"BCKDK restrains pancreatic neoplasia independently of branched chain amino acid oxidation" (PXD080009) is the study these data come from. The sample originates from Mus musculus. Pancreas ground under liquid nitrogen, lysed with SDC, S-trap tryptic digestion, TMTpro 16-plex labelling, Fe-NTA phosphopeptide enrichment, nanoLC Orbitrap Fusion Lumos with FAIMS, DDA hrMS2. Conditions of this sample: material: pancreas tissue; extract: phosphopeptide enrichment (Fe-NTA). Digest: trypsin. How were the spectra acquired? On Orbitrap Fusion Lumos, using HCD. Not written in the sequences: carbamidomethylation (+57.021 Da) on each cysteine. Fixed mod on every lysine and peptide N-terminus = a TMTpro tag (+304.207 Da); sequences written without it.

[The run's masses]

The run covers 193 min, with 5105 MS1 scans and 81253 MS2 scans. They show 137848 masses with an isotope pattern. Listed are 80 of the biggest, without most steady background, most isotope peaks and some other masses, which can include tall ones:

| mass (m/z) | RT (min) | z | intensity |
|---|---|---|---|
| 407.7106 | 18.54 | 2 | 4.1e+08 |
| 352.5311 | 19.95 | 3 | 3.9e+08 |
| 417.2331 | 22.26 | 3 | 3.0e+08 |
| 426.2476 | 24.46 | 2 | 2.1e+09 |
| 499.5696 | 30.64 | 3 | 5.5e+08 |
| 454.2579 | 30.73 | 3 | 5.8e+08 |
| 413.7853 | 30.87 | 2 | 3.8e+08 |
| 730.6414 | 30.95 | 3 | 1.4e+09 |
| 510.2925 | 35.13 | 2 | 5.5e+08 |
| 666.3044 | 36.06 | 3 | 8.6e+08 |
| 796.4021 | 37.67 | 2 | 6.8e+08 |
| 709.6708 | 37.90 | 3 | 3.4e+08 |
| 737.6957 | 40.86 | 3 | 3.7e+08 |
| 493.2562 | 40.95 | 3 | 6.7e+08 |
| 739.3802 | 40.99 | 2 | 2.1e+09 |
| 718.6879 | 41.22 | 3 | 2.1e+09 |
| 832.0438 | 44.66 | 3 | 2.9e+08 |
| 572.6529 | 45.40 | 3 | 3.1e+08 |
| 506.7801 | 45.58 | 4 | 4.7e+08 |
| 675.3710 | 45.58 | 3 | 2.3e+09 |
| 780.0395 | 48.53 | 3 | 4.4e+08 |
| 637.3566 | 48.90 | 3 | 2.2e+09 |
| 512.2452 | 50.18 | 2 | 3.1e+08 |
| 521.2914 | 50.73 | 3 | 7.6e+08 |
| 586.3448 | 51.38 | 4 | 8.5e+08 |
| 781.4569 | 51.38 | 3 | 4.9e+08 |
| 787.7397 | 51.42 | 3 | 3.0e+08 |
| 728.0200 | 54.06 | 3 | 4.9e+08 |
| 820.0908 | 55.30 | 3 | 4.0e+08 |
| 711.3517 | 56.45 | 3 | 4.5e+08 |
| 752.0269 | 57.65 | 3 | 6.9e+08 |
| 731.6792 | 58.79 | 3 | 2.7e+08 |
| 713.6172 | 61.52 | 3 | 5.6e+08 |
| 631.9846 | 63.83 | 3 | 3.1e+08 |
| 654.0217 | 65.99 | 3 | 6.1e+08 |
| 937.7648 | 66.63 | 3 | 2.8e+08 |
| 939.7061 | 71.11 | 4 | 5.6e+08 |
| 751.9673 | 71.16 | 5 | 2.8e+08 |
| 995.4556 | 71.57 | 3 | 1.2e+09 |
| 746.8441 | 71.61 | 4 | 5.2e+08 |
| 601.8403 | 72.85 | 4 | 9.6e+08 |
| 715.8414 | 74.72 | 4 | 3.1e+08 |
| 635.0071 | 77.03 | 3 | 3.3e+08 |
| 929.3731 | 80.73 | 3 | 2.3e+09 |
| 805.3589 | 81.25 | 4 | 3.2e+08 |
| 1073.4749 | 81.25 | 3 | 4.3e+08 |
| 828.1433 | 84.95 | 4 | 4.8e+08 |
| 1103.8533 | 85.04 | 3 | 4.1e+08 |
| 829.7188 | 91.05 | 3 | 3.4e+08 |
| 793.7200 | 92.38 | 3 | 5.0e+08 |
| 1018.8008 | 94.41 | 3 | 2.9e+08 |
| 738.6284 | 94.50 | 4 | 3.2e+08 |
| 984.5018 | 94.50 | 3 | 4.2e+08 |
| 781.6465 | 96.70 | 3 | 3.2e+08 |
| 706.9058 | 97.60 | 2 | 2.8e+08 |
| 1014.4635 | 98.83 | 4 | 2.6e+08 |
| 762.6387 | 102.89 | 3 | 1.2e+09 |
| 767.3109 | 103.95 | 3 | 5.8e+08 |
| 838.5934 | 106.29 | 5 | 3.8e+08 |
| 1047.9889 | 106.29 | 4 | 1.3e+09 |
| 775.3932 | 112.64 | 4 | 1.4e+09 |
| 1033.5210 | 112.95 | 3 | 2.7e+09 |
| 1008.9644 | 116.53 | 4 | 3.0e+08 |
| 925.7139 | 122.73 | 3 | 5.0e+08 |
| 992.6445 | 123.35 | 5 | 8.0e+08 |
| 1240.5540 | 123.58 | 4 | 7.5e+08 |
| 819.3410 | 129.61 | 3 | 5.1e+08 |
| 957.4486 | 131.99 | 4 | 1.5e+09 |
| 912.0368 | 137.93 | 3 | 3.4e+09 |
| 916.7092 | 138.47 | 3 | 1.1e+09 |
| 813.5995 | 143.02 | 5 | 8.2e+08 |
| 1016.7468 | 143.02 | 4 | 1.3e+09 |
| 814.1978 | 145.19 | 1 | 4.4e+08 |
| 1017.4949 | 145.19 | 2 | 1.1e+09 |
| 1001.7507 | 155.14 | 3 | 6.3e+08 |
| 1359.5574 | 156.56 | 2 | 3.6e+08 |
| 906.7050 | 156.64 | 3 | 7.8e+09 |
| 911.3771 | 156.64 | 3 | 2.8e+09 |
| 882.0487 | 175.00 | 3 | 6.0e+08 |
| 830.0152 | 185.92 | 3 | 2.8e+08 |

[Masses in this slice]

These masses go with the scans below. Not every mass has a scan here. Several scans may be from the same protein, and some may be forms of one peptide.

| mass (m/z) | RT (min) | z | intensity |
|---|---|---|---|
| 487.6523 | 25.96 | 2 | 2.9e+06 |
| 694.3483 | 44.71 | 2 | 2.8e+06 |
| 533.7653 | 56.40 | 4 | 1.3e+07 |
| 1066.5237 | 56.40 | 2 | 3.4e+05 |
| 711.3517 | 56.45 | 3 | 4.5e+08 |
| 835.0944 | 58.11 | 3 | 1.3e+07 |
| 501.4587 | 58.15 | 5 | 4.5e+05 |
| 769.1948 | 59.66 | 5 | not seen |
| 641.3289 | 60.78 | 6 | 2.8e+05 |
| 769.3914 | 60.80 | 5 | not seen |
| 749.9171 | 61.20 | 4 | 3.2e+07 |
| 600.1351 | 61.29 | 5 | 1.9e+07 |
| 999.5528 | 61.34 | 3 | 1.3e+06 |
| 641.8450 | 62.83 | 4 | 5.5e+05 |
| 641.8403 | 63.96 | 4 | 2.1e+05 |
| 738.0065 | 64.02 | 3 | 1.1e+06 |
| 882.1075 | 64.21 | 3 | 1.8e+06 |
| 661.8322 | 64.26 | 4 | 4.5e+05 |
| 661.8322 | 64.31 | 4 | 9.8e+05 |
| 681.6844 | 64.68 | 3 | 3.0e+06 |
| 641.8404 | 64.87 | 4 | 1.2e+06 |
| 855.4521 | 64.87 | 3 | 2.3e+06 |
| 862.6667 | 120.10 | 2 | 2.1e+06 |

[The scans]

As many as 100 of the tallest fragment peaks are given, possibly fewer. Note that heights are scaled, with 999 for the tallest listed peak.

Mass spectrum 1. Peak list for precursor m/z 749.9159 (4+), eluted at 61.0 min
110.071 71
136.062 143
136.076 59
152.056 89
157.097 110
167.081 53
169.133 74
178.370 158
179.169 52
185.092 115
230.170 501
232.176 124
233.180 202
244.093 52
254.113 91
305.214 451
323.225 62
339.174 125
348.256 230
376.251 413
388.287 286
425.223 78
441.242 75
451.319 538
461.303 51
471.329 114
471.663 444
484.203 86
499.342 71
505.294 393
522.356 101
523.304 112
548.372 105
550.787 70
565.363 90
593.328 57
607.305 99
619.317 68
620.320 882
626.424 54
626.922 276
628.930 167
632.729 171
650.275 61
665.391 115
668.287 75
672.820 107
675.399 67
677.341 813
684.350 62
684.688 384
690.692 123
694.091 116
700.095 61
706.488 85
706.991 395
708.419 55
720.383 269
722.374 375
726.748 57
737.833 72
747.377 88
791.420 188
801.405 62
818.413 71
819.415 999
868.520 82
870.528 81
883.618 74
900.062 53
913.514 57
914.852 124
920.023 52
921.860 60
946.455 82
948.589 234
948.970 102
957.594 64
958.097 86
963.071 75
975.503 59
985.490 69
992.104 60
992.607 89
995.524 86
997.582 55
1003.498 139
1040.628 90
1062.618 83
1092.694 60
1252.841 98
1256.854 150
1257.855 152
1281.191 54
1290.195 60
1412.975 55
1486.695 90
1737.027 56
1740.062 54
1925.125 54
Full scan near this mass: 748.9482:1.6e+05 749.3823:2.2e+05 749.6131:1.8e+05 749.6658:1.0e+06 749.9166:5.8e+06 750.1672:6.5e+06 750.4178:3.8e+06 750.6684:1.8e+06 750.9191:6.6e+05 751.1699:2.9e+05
Likeliest peptide: AEDGAAPSPSSET[Phospho]PKKK, tentative; else AEDGAAPSPSS[Phospho]ETPKKK, speculative; else AEDGAAPSPS[Phospho]SETPKKK, speculative
Positional isomers that this scan does not fully resolve.
From: Myristoylated alanine-rich C-kinase substrate (Marcks, P26645)
Matched peaks, assuming the first:
451.319  y1
883.618  y2
1412.975  y4
706.991  y4^2
471.663  y4^3
997.582  y9^2
665.391  y9^3
726.748  y11^3
376.251  b1
505.294  b2
620.320  b3
677.341  b4
819.415  b6
1003.498  b8
900.062  y8-98^2
948.589  y9-98^2
992.104  y10-98^2
1040.628  y11-98^2
801.405  b6-18
985.490  b8-18
1486.695  b13-98
348.256  a1
791.420  a6
975.503  a8
157.097  int PS-28
167.081  int PS-18
185.092  int PS
244.093  int DGA
305.214  cleaved tag
992.607  y10-98^2 isotope

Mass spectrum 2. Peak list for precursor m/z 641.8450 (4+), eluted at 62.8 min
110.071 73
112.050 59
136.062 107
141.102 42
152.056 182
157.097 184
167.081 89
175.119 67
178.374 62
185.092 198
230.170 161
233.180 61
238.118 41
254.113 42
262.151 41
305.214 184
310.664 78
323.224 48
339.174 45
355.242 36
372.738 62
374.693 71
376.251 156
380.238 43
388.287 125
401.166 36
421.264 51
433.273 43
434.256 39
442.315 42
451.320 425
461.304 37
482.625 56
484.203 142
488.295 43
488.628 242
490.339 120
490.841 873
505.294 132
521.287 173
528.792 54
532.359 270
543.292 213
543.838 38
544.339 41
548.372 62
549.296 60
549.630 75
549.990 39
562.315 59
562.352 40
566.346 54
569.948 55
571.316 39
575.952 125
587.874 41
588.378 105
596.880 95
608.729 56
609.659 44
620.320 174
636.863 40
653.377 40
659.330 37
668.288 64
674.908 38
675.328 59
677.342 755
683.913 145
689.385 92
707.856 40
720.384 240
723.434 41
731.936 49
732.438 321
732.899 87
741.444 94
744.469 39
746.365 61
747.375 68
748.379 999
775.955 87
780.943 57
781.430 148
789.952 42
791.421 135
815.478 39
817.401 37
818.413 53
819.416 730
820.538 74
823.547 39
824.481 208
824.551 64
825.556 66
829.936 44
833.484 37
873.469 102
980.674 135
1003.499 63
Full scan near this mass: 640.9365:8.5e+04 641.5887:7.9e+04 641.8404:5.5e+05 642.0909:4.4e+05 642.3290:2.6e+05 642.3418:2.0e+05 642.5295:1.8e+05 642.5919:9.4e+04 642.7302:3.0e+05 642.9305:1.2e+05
Likeliest peptide: AEDGAAPSPSSET[Phospho]PKK, good
From: Myristoylated alanine-rich C-kinase substrate (Marcks, P26645)
Matched peaks:
451.320  y1
442.315  y2^2
980.674  y3
490.841  y3^2
689.385  y6^2
732.899  y7^2
781.430  y8^2
521.287  y8^3
873.469  y10^2
376.251  b1
505.294  b2
620.320  b3
677.342  b4
748.379  b5
819.416  b6
1003.499  b8
532.359  y4-98^2
596.880  y5-98^2
636.863  y5-18^2
683.913  y7-98^2
732.438  y8-98^2
775.955  y9-98^2
824.481  y10-98^2
659.330  b4-18
720.384  a5
791.421  a6
157.097  int PS-28
167.081  int PS-18
185.092  int PS
401.166  int PSSE
305.214  cleaved tag

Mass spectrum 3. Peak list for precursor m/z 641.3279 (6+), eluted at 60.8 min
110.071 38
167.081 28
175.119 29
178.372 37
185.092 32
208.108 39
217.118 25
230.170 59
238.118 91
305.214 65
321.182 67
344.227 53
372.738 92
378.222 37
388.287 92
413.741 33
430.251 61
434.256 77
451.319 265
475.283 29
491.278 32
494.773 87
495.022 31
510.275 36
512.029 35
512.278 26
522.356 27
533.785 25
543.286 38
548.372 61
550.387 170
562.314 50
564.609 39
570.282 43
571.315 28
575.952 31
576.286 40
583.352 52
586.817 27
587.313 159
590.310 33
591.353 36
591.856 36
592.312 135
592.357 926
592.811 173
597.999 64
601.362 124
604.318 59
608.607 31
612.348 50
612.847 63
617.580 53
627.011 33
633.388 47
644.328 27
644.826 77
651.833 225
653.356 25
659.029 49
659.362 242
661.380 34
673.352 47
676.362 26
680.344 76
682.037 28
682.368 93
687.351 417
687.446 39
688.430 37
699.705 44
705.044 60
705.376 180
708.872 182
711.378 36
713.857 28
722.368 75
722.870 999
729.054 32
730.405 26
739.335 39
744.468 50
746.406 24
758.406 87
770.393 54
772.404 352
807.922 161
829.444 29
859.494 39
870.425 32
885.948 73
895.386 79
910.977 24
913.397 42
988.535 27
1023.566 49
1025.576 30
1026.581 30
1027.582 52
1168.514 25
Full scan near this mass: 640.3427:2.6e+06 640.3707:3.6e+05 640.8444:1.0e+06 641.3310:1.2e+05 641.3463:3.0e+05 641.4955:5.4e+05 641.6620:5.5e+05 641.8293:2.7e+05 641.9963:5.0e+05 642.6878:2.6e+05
Likeliest peptide: GEATAERPGEAAVAS[Phospho]SPSKANGQEN[Deamidated]GHVK, good
From: Myristoylated alanine-rich C-kinase substrate (Marcks, P26645)
Matched peaks:
451.319  y1
550.387  y2
687.446  y3
344.227  y3^2
744.468  y4
372.738  y4^2
859.494  y5
430.251  y5^2
988.535  y6
494.773  y6^2
644.328  y9^2
659.029  y13^3
491.278  b2
562.314  b3
510.275  b7^2
587.313  b9^2
651.833  b10^2
687.351  b11^2
722.870  b12^2
772.404  b13^2
807.922  b14^2
713.857  b12-18^2
885.948  b16-98^2
167.081  int SP-18
185.092  int SP
688.430  int PSKA
110.071  imm(H)
305.214  cleaved tag

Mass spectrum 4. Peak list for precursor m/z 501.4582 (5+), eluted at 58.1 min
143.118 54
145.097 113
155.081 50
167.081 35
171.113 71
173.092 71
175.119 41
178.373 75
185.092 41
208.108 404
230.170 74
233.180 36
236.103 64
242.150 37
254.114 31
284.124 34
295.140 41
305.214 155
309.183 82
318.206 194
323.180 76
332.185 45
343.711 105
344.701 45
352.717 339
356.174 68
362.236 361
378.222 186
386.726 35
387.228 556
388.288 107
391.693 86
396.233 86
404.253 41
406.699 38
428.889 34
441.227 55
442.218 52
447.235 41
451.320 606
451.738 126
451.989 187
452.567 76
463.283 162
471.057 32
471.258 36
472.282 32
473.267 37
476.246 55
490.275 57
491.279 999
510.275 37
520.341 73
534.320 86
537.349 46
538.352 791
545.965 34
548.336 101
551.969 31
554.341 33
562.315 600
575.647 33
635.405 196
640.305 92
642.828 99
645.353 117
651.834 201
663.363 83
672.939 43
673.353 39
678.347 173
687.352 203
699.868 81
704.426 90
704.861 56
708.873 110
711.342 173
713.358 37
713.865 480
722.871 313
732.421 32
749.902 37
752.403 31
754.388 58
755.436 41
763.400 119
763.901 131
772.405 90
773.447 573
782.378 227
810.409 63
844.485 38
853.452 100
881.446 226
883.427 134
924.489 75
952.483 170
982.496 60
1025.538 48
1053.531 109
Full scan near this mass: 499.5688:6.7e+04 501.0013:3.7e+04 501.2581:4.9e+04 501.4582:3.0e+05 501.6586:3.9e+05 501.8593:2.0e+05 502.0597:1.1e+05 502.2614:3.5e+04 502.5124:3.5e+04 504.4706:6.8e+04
Relative to scan 3, this peptide measures about 1339.67 Da lighter. Recurring here: that scan's b2, b3, b7^2, b10^2, b11^2, b12^2, b13^2 and y1.
Likeliest peptide: GEATAERPGEAAVASS[Phospho]PSK, firm
From: Myristoylated alanine-rich C-kinase substrate (Marcks, P26645)
Matched peaks:
451.320  y1
538.352  y2
635.405  y3
318.206  y3^2
362.236  b1
491.279  b2
562.315  b3
663.363  b4
510.275  b7^2
651.834  b10^2
687.352  b11^2
722.871  b12^2
772.405  b13^2
520.341  y2-18
704.426  y4-98
352.717  y4-98^2
396.233  y5-98^2
473.267  b2-18
645.353  b4-18
642.828  b10-18^2
678.347  b11-18^2
713.865  b12-18^2
763.400  b13-18^2
463.283  a2
534.320  a3
143.118  int AV-28
145.097  int AT-28
155.081  int PG
167.081  int PS-18
171.113  int AV
173.092  int AT
185.092  int PS
242.150  int AAV
284.124  int PGE
305.214  cleaved tag
763.901  b13-18^2 isotope

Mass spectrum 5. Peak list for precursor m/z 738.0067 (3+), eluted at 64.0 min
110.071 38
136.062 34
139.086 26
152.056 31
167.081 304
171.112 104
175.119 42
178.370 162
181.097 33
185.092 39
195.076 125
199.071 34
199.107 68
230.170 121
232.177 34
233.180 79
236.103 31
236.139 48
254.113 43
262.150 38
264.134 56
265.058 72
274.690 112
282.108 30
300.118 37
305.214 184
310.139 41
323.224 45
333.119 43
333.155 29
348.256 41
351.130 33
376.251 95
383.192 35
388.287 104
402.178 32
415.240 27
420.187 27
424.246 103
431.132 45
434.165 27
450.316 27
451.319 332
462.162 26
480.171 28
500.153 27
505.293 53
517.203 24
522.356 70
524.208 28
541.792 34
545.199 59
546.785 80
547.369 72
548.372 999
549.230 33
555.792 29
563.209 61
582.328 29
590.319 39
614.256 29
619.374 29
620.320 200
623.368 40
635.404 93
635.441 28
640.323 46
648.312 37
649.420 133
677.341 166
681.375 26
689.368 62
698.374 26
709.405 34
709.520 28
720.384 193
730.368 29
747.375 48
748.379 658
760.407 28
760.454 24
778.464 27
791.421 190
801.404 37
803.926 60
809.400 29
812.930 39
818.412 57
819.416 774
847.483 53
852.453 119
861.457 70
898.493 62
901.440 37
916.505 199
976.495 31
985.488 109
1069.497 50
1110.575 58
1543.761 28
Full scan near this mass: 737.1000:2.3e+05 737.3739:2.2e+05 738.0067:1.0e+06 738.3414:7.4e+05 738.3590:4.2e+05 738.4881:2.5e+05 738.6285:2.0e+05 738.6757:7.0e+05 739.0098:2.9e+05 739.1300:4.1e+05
Compared with scan 2, the neutral mass is about 352.35 Da lighter. Shared peaks include that scan's b1, b2, b3, b4, b5, b6 and y1.
Likeliest peptide: AEDGAAPS[Phospho]PSS[Phospho]ETPK, fair; else AEDGAAPSPS[Phospho]S[Phospho]ETPK, speculative; else AEDGAAPS[Phospho]PS[Phospho]SETPK, speculative
Positional isomers that this scan does not fully resolve.
From: Myristoylated alanine-rich C-kinase substrate (Marcks, P26645)
Matched peaks, assuming the first:
451.319  y1
548.372  y2
274.690  y2^2
649.420  y3
778.464  y4
376.251  b1
505.293  b2
620.320  b3
677.341  b4
748.379  b5
819.416  b6
760.454  y4-18
847.483  y5-98
424.246  y5-98^2
648.312  y9-98^2
730.368  b5-18
801.404  b6-18
985.488  b8-98
348.256  a1
720.384  a5
791.421  a6
167.081  int PS-18
171.112  int TP-28
181.097  int TP-18
185.092  int PS
199.107  int TP
265.058  int PS[Phospho]
305.214  cleaved tag

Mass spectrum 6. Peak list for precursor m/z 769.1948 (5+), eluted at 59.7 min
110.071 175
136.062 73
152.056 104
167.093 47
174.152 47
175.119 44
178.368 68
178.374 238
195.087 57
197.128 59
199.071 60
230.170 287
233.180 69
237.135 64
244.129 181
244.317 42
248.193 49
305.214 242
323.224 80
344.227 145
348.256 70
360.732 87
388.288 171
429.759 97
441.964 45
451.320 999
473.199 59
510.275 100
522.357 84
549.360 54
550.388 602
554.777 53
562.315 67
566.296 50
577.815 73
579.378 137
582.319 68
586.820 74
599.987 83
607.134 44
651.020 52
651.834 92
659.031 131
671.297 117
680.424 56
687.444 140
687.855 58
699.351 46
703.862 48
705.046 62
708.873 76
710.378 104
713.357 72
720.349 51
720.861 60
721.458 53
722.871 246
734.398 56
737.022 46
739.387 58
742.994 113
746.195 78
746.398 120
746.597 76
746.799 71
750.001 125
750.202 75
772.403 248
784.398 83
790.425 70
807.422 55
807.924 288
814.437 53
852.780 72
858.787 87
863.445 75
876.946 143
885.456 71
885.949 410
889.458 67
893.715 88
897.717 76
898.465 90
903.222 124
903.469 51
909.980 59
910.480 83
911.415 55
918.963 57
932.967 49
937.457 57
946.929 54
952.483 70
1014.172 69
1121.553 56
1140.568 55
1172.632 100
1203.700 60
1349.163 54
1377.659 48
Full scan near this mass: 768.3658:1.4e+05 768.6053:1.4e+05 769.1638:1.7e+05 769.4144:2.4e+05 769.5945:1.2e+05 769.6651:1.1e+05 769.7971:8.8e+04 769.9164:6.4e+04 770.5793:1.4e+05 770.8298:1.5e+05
Compared with scan 3, this peptide measures about 0.99 Da lighter. The peaks in common include that scan's b10^2, b12^2, b13^2, b14^2, y1, y2, y3 and y3^2. Moved by the same mass, divided by the ion's charge: scan 3's y5^2 to 429.759.
Likeliest peptide: GEATAERPGEAAVASS[Phospho]PSKANGQENGHVK, good
From: Myristoylated alanine-rich C-kinase substrate (Marcks, P26645)
Matched peaks:
451.320  y1
550.388  y2
687.444  y3
344.227  y3^2
429.759  y5^2
1172.632  y8
586.820  y8^2
562.315  b3
734.398  b5
863.445  b6
510.275  b7^2
651.834  b10^2
722.871  b12^2
772.403  b13^2
807.924  b14^2
952.483  b23^3
577.815  y8-18^2
885.949  b16-98^2
244.129  int ATA
110.071  imm(H)
305.214  cleaved tag

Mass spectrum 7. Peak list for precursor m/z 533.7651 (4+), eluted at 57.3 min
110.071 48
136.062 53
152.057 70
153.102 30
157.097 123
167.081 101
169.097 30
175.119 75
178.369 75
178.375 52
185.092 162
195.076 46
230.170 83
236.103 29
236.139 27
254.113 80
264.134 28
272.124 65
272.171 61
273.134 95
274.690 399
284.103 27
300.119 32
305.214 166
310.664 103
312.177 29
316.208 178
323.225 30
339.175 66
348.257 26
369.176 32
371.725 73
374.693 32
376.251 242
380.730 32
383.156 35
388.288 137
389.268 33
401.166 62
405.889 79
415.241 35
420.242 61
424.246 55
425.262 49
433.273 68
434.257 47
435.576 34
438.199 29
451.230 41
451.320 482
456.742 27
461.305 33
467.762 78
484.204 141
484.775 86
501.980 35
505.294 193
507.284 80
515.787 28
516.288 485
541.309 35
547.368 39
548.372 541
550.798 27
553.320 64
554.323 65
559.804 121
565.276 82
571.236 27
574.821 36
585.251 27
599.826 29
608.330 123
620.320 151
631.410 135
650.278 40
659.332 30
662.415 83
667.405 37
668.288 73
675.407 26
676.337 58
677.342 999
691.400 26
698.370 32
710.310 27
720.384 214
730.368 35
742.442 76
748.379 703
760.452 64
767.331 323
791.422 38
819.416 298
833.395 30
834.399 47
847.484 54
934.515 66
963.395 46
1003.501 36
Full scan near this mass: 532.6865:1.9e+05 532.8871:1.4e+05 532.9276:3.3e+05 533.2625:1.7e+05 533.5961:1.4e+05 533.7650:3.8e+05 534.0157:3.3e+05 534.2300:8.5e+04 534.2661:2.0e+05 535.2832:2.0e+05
Against scan 2, this peptide measures about 432.32 Da lighter. Shared peaks include scan 2's b1, b2, b3, b4, b5, b6, b8 and y1. Moved by the same mass, divided by the ion's charge: scan 2's y8^2 to 565.276 (y7^2 here).
Likeliest peptide: AEDGAAPSPSSET[Phospho]PK, firm
From: Myristoylated alanine-rich C-kinase substrate (Marcks, P26645)
Matched peaks:
451.320  y1
548.372  y2
274.690  y2^2
565.276  y7^2
376.251  b1
505.294  b2
620.320  b3
677.342  b4
748.379  b5
819.416  b6
1003.501  b8
631.410  y3-98
316.208  y3-98^2
760.452  y4-98
380.730  y4-98^2
847.484  y5-98
424.246  y5-98^2
934.515  y6-98
467.762  y6-98^2
516.288  y7-98^2
559.804  y8-98^2
608.330  y9-98^2
659.332  b4-18
730.368  b5-18
348.257  a1
720.384  a5
791.422  a6
157.097  int PS-28
167.081  int PS-18
169.097  int AP
185.092  int PS
254.113  int SPS-18
272.124  int SPS
369.176  int PSPS
401.166  int PSSE
585.251  int PSPSSE
305.214  cleaved tag

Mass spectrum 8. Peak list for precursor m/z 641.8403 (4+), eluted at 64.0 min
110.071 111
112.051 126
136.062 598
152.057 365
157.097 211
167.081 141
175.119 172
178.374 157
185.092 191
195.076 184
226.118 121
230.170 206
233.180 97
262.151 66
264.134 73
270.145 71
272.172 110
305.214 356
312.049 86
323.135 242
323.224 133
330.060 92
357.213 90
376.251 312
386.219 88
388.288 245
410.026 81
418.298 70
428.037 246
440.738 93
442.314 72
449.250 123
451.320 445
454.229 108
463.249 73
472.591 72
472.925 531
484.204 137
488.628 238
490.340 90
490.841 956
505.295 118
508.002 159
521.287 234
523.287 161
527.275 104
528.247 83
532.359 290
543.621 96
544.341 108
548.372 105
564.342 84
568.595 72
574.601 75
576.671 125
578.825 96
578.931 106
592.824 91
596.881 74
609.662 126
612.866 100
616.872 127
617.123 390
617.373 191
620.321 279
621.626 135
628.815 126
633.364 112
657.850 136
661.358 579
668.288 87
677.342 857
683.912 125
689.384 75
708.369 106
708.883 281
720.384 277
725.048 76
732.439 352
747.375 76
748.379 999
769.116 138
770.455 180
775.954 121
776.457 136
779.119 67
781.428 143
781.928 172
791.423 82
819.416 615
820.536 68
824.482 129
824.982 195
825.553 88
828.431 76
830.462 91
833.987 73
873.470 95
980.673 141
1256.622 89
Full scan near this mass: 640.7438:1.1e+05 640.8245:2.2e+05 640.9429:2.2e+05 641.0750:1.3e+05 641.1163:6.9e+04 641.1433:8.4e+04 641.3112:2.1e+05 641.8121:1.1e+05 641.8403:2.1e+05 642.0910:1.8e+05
Same precursor as scan 2. The peaks in common include scan 2's y1, y2^2, y3, y3^2, y6^2, y8^2, y8^3 and y10^2.
Likeliest peptide: AEDGAAPSPSSET[Phospho]PKK, firm
From: Myristoylated alanine-rich C-kinase substrate (Marcks, P26645)
Matched peaks:
451.320  y1
442.314  y2^2
980.673  y3
490.841  y3^2
689.384  y6^2
781.428  y8^2
521.287  y8^3
873.470  y10^2
376.251  b1
505.295  b2
620.321  b3
677.342  b4
748.379  b5
819.416  b6
532.359  y4-98^2
596.881  y5-98^2
683.912  y7-98^2
732.439  y8-98^2
775.954  y9-98^2
824.482  y10-98^2
720.384  a5
791.423  a6
305.214  cleaved tag
776.457  y9-98^2 isotope
781.928  y8^2 isotope
824.982  y10-98^2 isotope

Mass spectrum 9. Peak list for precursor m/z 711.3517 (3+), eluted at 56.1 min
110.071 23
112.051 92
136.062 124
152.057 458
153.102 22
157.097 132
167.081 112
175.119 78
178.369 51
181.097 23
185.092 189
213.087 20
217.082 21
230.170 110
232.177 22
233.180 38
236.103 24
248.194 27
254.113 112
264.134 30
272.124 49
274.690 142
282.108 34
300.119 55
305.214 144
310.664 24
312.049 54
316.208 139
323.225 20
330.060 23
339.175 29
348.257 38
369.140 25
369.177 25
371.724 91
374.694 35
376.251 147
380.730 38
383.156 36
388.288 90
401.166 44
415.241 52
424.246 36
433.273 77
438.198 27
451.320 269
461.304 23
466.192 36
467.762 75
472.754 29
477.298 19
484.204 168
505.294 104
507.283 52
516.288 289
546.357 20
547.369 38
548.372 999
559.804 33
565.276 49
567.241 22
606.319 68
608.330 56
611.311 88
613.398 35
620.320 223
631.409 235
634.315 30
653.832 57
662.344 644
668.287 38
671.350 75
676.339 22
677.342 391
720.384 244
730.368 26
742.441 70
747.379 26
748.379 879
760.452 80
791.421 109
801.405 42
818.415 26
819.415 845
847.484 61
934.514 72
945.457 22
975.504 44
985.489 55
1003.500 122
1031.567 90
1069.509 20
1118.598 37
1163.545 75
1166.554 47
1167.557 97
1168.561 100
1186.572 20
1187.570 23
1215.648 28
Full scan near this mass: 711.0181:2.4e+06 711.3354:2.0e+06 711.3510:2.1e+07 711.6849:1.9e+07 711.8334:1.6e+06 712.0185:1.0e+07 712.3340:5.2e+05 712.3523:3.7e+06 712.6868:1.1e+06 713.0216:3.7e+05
Same neutral mass as scan 7, at another charge. Recurring here: scan 7's b4, b5, b6, b8, y1, y2, y2^2 and y7^2.
Likeliest peptide: AEDGAAPSPSSET[Phospho]PK, firm
From: Myristoylated alanine-rich C-kinase substrate (Marcks, P26645)
Matched peaks:
451.320  y1
548.372  y2
274.690  y2^2
945.457  y5
565.276  y7^2
376.251  b1
505.294  b2
620.320  b3
677.342  b4
748.379  b5
819.415  b6
1003.500  b8
631.409  y3-98
316.208  y3-98^2
760.452  y4-98
380.730  y4-98^2
847.484  y5-98
424.246  y5-98^2
934.514  y6-98
467.762  y6-98^2
1031.567  y7-98
516.288  y7-98^2
1118.598  y8-98
559.804  y8-98^2
1215.648  y9-98
608.330  y9-98^2
730.368  b5-18
801.405  b6-18
985.489  b8-18
348.257  a1
477.298  a2
720.384  a5
791.421  a6
975.504  a8
157.097  int PS-28
167.081  int PS-18
185.092  int PS
217.082  int SE
254.113  int SPS-18
272.124  int SPS
369.177  int PSPS
401.166  int PSSE
305.214  cleaved tag

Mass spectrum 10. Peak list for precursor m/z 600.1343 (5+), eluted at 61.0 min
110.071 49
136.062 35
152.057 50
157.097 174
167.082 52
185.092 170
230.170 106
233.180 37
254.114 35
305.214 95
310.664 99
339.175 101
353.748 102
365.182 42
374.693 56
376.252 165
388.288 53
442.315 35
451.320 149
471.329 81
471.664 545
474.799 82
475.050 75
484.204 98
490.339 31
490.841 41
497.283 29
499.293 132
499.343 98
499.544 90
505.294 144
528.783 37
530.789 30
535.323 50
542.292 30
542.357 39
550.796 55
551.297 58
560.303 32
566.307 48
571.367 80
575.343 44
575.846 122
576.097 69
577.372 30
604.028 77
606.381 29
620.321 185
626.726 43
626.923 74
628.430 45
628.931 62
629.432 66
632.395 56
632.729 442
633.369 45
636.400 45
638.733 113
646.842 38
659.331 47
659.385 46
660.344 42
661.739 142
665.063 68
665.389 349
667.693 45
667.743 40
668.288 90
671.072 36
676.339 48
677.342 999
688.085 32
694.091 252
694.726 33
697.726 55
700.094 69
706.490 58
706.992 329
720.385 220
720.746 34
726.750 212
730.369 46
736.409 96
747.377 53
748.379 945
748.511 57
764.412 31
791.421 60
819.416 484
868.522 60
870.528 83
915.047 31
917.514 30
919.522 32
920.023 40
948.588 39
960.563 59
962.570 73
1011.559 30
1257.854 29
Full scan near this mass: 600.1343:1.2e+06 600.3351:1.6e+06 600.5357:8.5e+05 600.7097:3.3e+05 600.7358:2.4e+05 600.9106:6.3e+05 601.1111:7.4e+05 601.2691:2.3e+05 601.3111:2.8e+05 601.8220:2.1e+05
Compared with scan 2, this peptide measures about 432.28 Da heavier. The peaks in common include scan 2's b1, b2, b3, b4, b5, b6, y1 and y2^2. Shifted by that mass, divided by the ion's charge: scan 2's y3^2 to 706.992 (y4^2 here), y8^3 to 665.389 (y9^3 here).
Likeliest peptide: AEDGAAPSPSSET[Phospho]PKKK, good
From: Myristoylated alanine-rich C-kinase substrate (Marcks, P26645)
Matched peaks:
451.320  y1
442.315  y2^2
706.992  y4^2
471.664  y4^3
604.028  y7^3
665.389  y9^3
726.750  y11^3
376.252  b1
505.294  b2
620.321  b3
677.342  b4
748.379  b5
819.416  b6
748.511  y5-98^2
948.588  y9-98^2
659.331  b4-18
730.369  b5-18
720.385  a5
791.421  a6
157.097  int PS-28
167.082  int PS-18
185.092  int PS
305.214  cleaved tag

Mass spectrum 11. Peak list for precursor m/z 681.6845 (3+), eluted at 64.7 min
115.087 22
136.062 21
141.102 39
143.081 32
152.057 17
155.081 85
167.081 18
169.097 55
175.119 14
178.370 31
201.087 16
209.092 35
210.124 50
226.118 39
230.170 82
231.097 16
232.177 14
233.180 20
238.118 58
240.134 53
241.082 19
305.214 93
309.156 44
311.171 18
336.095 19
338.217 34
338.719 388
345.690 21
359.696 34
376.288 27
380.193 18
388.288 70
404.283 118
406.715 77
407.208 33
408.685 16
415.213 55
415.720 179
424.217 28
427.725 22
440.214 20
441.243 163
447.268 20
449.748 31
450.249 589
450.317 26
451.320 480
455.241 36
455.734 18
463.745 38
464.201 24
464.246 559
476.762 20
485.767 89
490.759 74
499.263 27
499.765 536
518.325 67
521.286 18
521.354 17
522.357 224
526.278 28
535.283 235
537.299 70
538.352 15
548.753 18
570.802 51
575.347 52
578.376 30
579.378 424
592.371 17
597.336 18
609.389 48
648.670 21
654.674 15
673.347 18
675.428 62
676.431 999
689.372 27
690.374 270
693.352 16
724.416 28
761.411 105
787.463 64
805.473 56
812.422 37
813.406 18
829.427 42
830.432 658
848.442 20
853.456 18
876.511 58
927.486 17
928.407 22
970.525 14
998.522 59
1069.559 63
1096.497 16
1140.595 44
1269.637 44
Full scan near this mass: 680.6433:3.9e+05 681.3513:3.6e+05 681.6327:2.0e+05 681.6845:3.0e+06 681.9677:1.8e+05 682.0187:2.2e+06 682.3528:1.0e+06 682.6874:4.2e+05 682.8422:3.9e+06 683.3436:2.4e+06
Likeliest peptide: VNGDAS[Phospho]PAAAEPGAK, firm
From: Myristoylated alanine-rich C-kinase substrate (Marcks, P26645)
Matched peaks:
451.320  y1
522.357  y2
579.378  y3
676.431  y4
338.719  y4^2
805.473  y5
876.511  y6
404.283  b1
518.325  b2
575.347  b3
690.374  b4
761.411  b5
928.407  b6
1096.497  b8
787.463  y5-18
673.347  b4-17
830.432  b6-98
927.486  b7-98
998.522  b8-98
1069.559  b9-98
1140.595  b10-98
1269.637  b11-98
376.288  a1
115.087  int AA-28
141.102  int PA-28
143.081  int AA
155.081  int PG
169.097  int PA
201.087  int AE
226.118  int PGA
240.134  int PAA
311.171  int PAAA
336.095  int AS[Phospho]P
440.214  int PAAAE
305.214  cleaved tag

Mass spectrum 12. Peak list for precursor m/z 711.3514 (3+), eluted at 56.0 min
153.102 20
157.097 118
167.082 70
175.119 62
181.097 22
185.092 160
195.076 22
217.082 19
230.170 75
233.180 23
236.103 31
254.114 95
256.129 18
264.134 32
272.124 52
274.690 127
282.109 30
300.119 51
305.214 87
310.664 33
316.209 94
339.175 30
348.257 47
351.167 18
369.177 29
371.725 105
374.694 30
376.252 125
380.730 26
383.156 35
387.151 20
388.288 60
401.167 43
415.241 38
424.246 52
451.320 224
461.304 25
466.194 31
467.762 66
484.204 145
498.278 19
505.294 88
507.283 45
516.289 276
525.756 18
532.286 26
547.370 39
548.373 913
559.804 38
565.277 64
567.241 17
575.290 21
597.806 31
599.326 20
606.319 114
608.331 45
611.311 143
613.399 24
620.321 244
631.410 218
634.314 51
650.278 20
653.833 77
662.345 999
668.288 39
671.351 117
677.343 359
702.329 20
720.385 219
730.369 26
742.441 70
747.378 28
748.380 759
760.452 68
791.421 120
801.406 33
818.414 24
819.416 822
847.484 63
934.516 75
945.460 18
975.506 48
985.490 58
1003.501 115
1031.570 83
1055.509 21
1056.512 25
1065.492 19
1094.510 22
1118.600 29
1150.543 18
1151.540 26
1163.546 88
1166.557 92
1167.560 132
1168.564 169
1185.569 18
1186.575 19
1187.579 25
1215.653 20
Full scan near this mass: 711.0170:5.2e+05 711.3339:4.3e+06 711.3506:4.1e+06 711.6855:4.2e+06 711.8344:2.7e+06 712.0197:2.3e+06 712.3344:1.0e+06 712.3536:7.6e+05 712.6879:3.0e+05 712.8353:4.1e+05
The same precursor as scan 9 and at about the same time. The peaks in common include that scan's b5, b6, b8, y1, y2, y2^2, y5 and y7^2.
Likeliest peptide: AEDGAAPSPSSET[Phospho]PK, firm
From: Myristoylated alanine-rich C-kinase substrate (Marcks, P26645)
Matched peaks:
451.320  y1
548.373  y2
274.690  y2^2
945.460  y5
565.277  y7^2
376.252  b1
505.294  b2
620.321  b3
677.343  b4
748.380  b5
819.416  b6
1003.501  b8
1187.579  b10
631.410  y3-98
316.209  y3-98^2
760.452  y4-98
380.730  y4-98^2
847.484  y5-98
424.246  y5-98^2
934.516  y6-98
467.762  y6-98^2
1031.570  y7-98
516.289  y7-98^2
1118.600  y8-98
559.804  y8-98^2
1215.653  y9-98
608.331  y9-98^2
730.369  b5-18
801.406  b6-18
985.490  b8-18
348.257  a1
720.385  a5
791.421  a6
975.506  a8
157.097  int PS-28
167.082  int PS-18
185.092  int PS
217.082  int SE
254.114  int SPS-18
256.129  int APS
272.124  int SPS
369.177  int PSPS
401.167  int PSSE
305.214  cleaved tag

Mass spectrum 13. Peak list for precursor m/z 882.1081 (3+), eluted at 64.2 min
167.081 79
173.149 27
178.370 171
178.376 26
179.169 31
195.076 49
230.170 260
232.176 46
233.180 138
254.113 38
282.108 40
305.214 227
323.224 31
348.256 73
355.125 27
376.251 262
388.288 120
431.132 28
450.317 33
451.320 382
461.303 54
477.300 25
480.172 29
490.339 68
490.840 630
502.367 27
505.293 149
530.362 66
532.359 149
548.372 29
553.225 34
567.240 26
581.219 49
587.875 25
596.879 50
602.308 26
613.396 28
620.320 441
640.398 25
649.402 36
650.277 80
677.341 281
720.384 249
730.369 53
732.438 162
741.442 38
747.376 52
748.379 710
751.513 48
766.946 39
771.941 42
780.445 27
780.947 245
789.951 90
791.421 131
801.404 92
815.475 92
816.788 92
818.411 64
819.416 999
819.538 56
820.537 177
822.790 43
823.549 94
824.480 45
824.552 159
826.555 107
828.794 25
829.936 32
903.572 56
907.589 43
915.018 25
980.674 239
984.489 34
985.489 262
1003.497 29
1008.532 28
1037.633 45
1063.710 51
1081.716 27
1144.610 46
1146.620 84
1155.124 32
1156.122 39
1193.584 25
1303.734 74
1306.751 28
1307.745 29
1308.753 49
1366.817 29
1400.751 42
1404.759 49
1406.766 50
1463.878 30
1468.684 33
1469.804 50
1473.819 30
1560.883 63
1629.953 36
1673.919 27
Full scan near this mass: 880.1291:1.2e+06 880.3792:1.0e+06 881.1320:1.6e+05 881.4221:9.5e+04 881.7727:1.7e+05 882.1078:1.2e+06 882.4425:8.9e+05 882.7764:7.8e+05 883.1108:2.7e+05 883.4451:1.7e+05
Against scan 2, this peptide measures about 79.95 Da heavier. Shared peaks include scan 2's b2, b3, b4, b5, b6, y1, y3 and y3^2.
Likeliest peptide: AEDGAAPS[Phospho]PSSET[Phospho]PKK, firm
From: Myristoylated alanine-rich C-kinase substrate (Marcks, P26645)
Matched peaks:
451.320  y1
980.674  y3
490.840  y3^2
984.489  y12^2
376.251  b1
505.293  b2
620.320  b3
677.341  b4
748.379  b5
819.416  b6
1063.710  y4-98
532.359  y4-98^2
596.879  y5-98^2
640.398  y6-98^2
1366.817  y7-98
1463.878  y8-98
732.438  y8-98^2
602.308  b3-18
730.369  b5-18
801.404  b6-18
985.489  b8-98
348.256  a1
477.300  a2
720.384  a5
791.421  a6
502.367  int PK-28
530.362  int PK
305.214  cleaved tag

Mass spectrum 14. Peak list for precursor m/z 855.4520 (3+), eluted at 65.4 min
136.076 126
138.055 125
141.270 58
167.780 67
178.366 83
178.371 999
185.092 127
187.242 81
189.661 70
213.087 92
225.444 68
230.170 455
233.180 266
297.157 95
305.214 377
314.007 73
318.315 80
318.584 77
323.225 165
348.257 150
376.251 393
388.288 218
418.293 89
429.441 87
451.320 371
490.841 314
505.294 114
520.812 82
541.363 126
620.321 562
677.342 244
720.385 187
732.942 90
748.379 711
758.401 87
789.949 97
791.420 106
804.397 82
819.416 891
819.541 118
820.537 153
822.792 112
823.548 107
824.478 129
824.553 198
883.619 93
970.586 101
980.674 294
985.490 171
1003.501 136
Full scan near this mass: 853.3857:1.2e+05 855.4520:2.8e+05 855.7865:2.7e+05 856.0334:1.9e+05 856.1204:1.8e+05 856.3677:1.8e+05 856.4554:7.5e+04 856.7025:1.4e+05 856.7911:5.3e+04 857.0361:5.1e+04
Likeliest peptide: AEDGAAPSPS[Phospho]SETPKK, tentative; else AEDGAAPSPSS[Phospho]ETPKK, speculative; else AEDGAAPSPSSET[Phospho]PKK, speculative; else AEDGAAPS[Phospho]PSSETPKK, speculative
Positional isomers that this scan does not fully resolve.
From: Myristoylated alanine-rich C-kinase substrate (Marcks, P26645)
Matched peaks, assuming the first:
451.320  y1
883.619  y2
980.674  y3
490.841  y3^2
541.363  y4^2
376.251  b1
505.294  b2
620.321  b3
677.342  b4
748.379  b5
819.416  b6
1003.501  b8
824.478  y10-98^2
985.490  b8-18
348.257  a1
720.385  a5
791.420  a6
822.792  precursor-98^3
185.092  int PS
297.157  int GAAP
305.214  cleaved tag

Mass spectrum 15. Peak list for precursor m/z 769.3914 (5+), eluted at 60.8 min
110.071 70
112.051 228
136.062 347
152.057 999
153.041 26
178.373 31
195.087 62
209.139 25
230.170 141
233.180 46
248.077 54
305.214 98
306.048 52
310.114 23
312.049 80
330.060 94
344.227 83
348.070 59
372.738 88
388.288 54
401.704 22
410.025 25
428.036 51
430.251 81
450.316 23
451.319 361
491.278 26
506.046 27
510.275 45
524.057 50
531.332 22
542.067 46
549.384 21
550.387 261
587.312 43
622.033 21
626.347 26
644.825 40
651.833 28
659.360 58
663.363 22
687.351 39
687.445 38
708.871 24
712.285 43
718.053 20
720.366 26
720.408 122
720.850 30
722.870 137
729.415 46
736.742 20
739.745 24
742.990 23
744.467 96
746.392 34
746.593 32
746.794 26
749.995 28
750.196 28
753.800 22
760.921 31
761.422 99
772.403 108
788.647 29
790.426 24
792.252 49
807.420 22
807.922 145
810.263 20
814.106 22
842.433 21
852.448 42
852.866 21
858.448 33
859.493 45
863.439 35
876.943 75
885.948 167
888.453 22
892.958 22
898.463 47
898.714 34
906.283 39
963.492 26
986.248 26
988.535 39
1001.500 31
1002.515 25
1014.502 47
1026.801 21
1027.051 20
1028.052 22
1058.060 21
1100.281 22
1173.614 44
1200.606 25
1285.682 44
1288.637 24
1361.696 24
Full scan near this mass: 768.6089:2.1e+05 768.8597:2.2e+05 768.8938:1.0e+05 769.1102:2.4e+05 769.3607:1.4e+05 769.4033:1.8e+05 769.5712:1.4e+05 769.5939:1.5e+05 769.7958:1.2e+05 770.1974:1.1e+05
The same neutral mass as scan 3, in a different charge state and at about the same time. A modification may sit on another residue here, which would move the fragments between the two sites. Recurring here: scan 3's y2, y3, y3^2, y4, y4^2, y5, y5^2 and y6.
Likeliest peptide: GEATAERPGEAAVASSPS[Phospho]KANGQEN[Deamidated]GHVK, good
From: Myristoylated alanine-rich C-kinase substrate (Marcks, P26645)
Matched peaks:
451.319  y1
550.387  y2
687.445  y3
344.227  y3^2
744.467  y4
372.738  y4^2
859.493  y5
430.251  y5^2
988.535  y6
491.278  b2
663.363  b4
863.439  b6
510.275  b7^2
1173.614  b9
587.312  b9^2
651.833  b10^2
687.351  b11^2
722.870  b12^2
772.403  b13^2
807.922  b14^2
1002.515  b7-17
842.433  b15-18^2
885.948  b16-18^2
310.114  int N[Deamidated]GH
110.071  imm(H)
305.214  cleaved tag

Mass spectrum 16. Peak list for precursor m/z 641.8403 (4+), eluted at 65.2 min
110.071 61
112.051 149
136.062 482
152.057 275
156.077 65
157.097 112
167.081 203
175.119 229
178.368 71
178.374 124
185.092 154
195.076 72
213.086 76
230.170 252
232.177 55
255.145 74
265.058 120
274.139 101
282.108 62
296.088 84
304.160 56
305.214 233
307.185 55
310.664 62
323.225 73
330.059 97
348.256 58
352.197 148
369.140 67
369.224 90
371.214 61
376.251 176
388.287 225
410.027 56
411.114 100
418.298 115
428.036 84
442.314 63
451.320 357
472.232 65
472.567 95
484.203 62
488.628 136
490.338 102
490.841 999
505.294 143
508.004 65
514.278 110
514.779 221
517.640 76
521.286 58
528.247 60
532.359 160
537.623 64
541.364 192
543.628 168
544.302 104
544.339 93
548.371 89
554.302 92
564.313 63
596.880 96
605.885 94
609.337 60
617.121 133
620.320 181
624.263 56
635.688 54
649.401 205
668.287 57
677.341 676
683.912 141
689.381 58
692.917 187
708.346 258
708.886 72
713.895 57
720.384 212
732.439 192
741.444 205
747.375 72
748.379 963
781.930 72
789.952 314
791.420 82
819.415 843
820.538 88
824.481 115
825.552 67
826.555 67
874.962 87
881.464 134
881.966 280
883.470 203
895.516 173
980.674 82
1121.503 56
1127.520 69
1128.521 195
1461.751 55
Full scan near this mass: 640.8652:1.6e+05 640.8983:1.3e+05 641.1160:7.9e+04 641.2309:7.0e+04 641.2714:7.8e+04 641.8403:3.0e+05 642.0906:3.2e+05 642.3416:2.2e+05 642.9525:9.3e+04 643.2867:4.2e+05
Same precursor as scan 8. A modification may sit on another residue here, which would move the fragments between the two sites. Shared peaks include scan 8's b3, b4, b5, b6, y1, y2^2, y3 and y3^2.
Likeliest peptide: AEDGAAPS[Phospho]PSSETPKK, fair; else AEDGAAPSPS[Phospho]SETPKK, speculative; else AEDGAAPSPSSET[Phospho]PKK, speculative
Positional isomers that this scan does not fully resolve.
From: Myristoylated alanine-rich C-kinase substrate (Marcks, P26645)
Matched peaks, assuming the first:
451.320  y1
442.314  y2^2
980.674  y3
490.841  y3^2
541.364  y4^2
605.885  y5^2
649.401  y6^2
692.917  y7^2
741.444  y8^2
376.251  b1
505.294  b2
620.320  b3
677.341  b4
748.379  b5
819.415  b6
532.359  y4-18^2
596.880  y5-18^2
683.912  y7-18^2
732.439  y8-18^2
824.481  y10-98^2
895.516  y12-98^2
348.256  a1
720.384  a5
791.420  a6
157.097  int PS-28
167.081  int PS-18
185.092  int PS
265.058  int PS[Phospho]
305.214  cleaved tag

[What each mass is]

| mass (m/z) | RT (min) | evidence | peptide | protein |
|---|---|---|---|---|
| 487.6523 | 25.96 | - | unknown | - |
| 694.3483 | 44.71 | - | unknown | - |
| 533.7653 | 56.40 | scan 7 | AEDGAAPSPSSET[Phospho]PK | Marcks |
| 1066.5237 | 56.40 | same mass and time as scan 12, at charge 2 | AEDGAAPSPSSET[Phospho]PK | Marcks |
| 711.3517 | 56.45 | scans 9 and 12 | AEDGAAPSPSSET[Phospho]PK | Marcks |
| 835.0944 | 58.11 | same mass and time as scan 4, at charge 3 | GEATAERPGEAAVASS[Phospho]PSK | Marcks |
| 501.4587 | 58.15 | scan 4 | GEATAERPGEAAVASS[Phospho]PSK | Marcks |
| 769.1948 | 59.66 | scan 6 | GEATAERPGEAAVASS[Phospho]PSKANGQENGHVK | Marcks |
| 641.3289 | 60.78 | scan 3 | GEATAERPGEAAVAS[Phospho]SPSKANGQEN[Deamidated]GHVK | Marcks |
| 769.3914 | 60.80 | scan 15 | GEATAERPGEAAVASSPS[Phospho]KANGQEN[Deamidated]GHVK | Marcks |
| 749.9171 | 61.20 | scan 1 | AEDGAAPSPSSET[Phospho]PKKK (site uncertain) | Marcks |
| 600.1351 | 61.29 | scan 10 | AEDGAAPSPSSET[Phospho]PKKK | Marcks |
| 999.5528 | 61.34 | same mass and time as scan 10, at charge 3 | AEDGAAPSPSSET[Phospho]PKKK | Marcks |
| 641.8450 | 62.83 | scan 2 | AEDGAAPSPSSET[Phospho]PKK | Marcks |
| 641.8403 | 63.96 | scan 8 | AEDGAAPSPSSET[Phospho]PKK | Marcks |
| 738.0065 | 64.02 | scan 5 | AEDGAAPS[Phospho]PSS[Phospho]ETPK (site uncertain) | Marcks |
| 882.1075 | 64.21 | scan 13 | AEDGAAPS[Phospho]PSSET[Phospho]PKK | Marcks |
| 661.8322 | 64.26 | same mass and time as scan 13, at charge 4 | AEDGAAPS[Phospho]PSSET[Phospho]PKK | Marcks |
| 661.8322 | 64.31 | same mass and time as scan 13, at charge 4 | AEDGAAPS[Phospho]PSSET[Phospho]PKK | Marcks |
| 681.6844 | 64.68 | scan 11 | VNGDAS[Phospho]PAAAEPGAK | Marcks |
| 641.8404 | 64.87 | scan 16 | AEDGAAPS[Phospho]PSSETPKK (site uncertain) | Marcks |
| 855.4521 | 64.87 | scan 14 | AEDGAAPSPS[Phospho]SETPKK (site uncertain) | Marcks |
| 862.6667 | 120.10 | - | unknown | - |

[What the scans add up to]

- Scans 1, 2, 3, 4, 5, 6, 7, 8, 9, 10, 11, 12, 13, 14, 15 and 16: 6 peptides of Myristoylated alanine-rich C-kinase substrate (Marcks, P26645). These scans cover residues 12-55 and 131-147 of its 309 residues.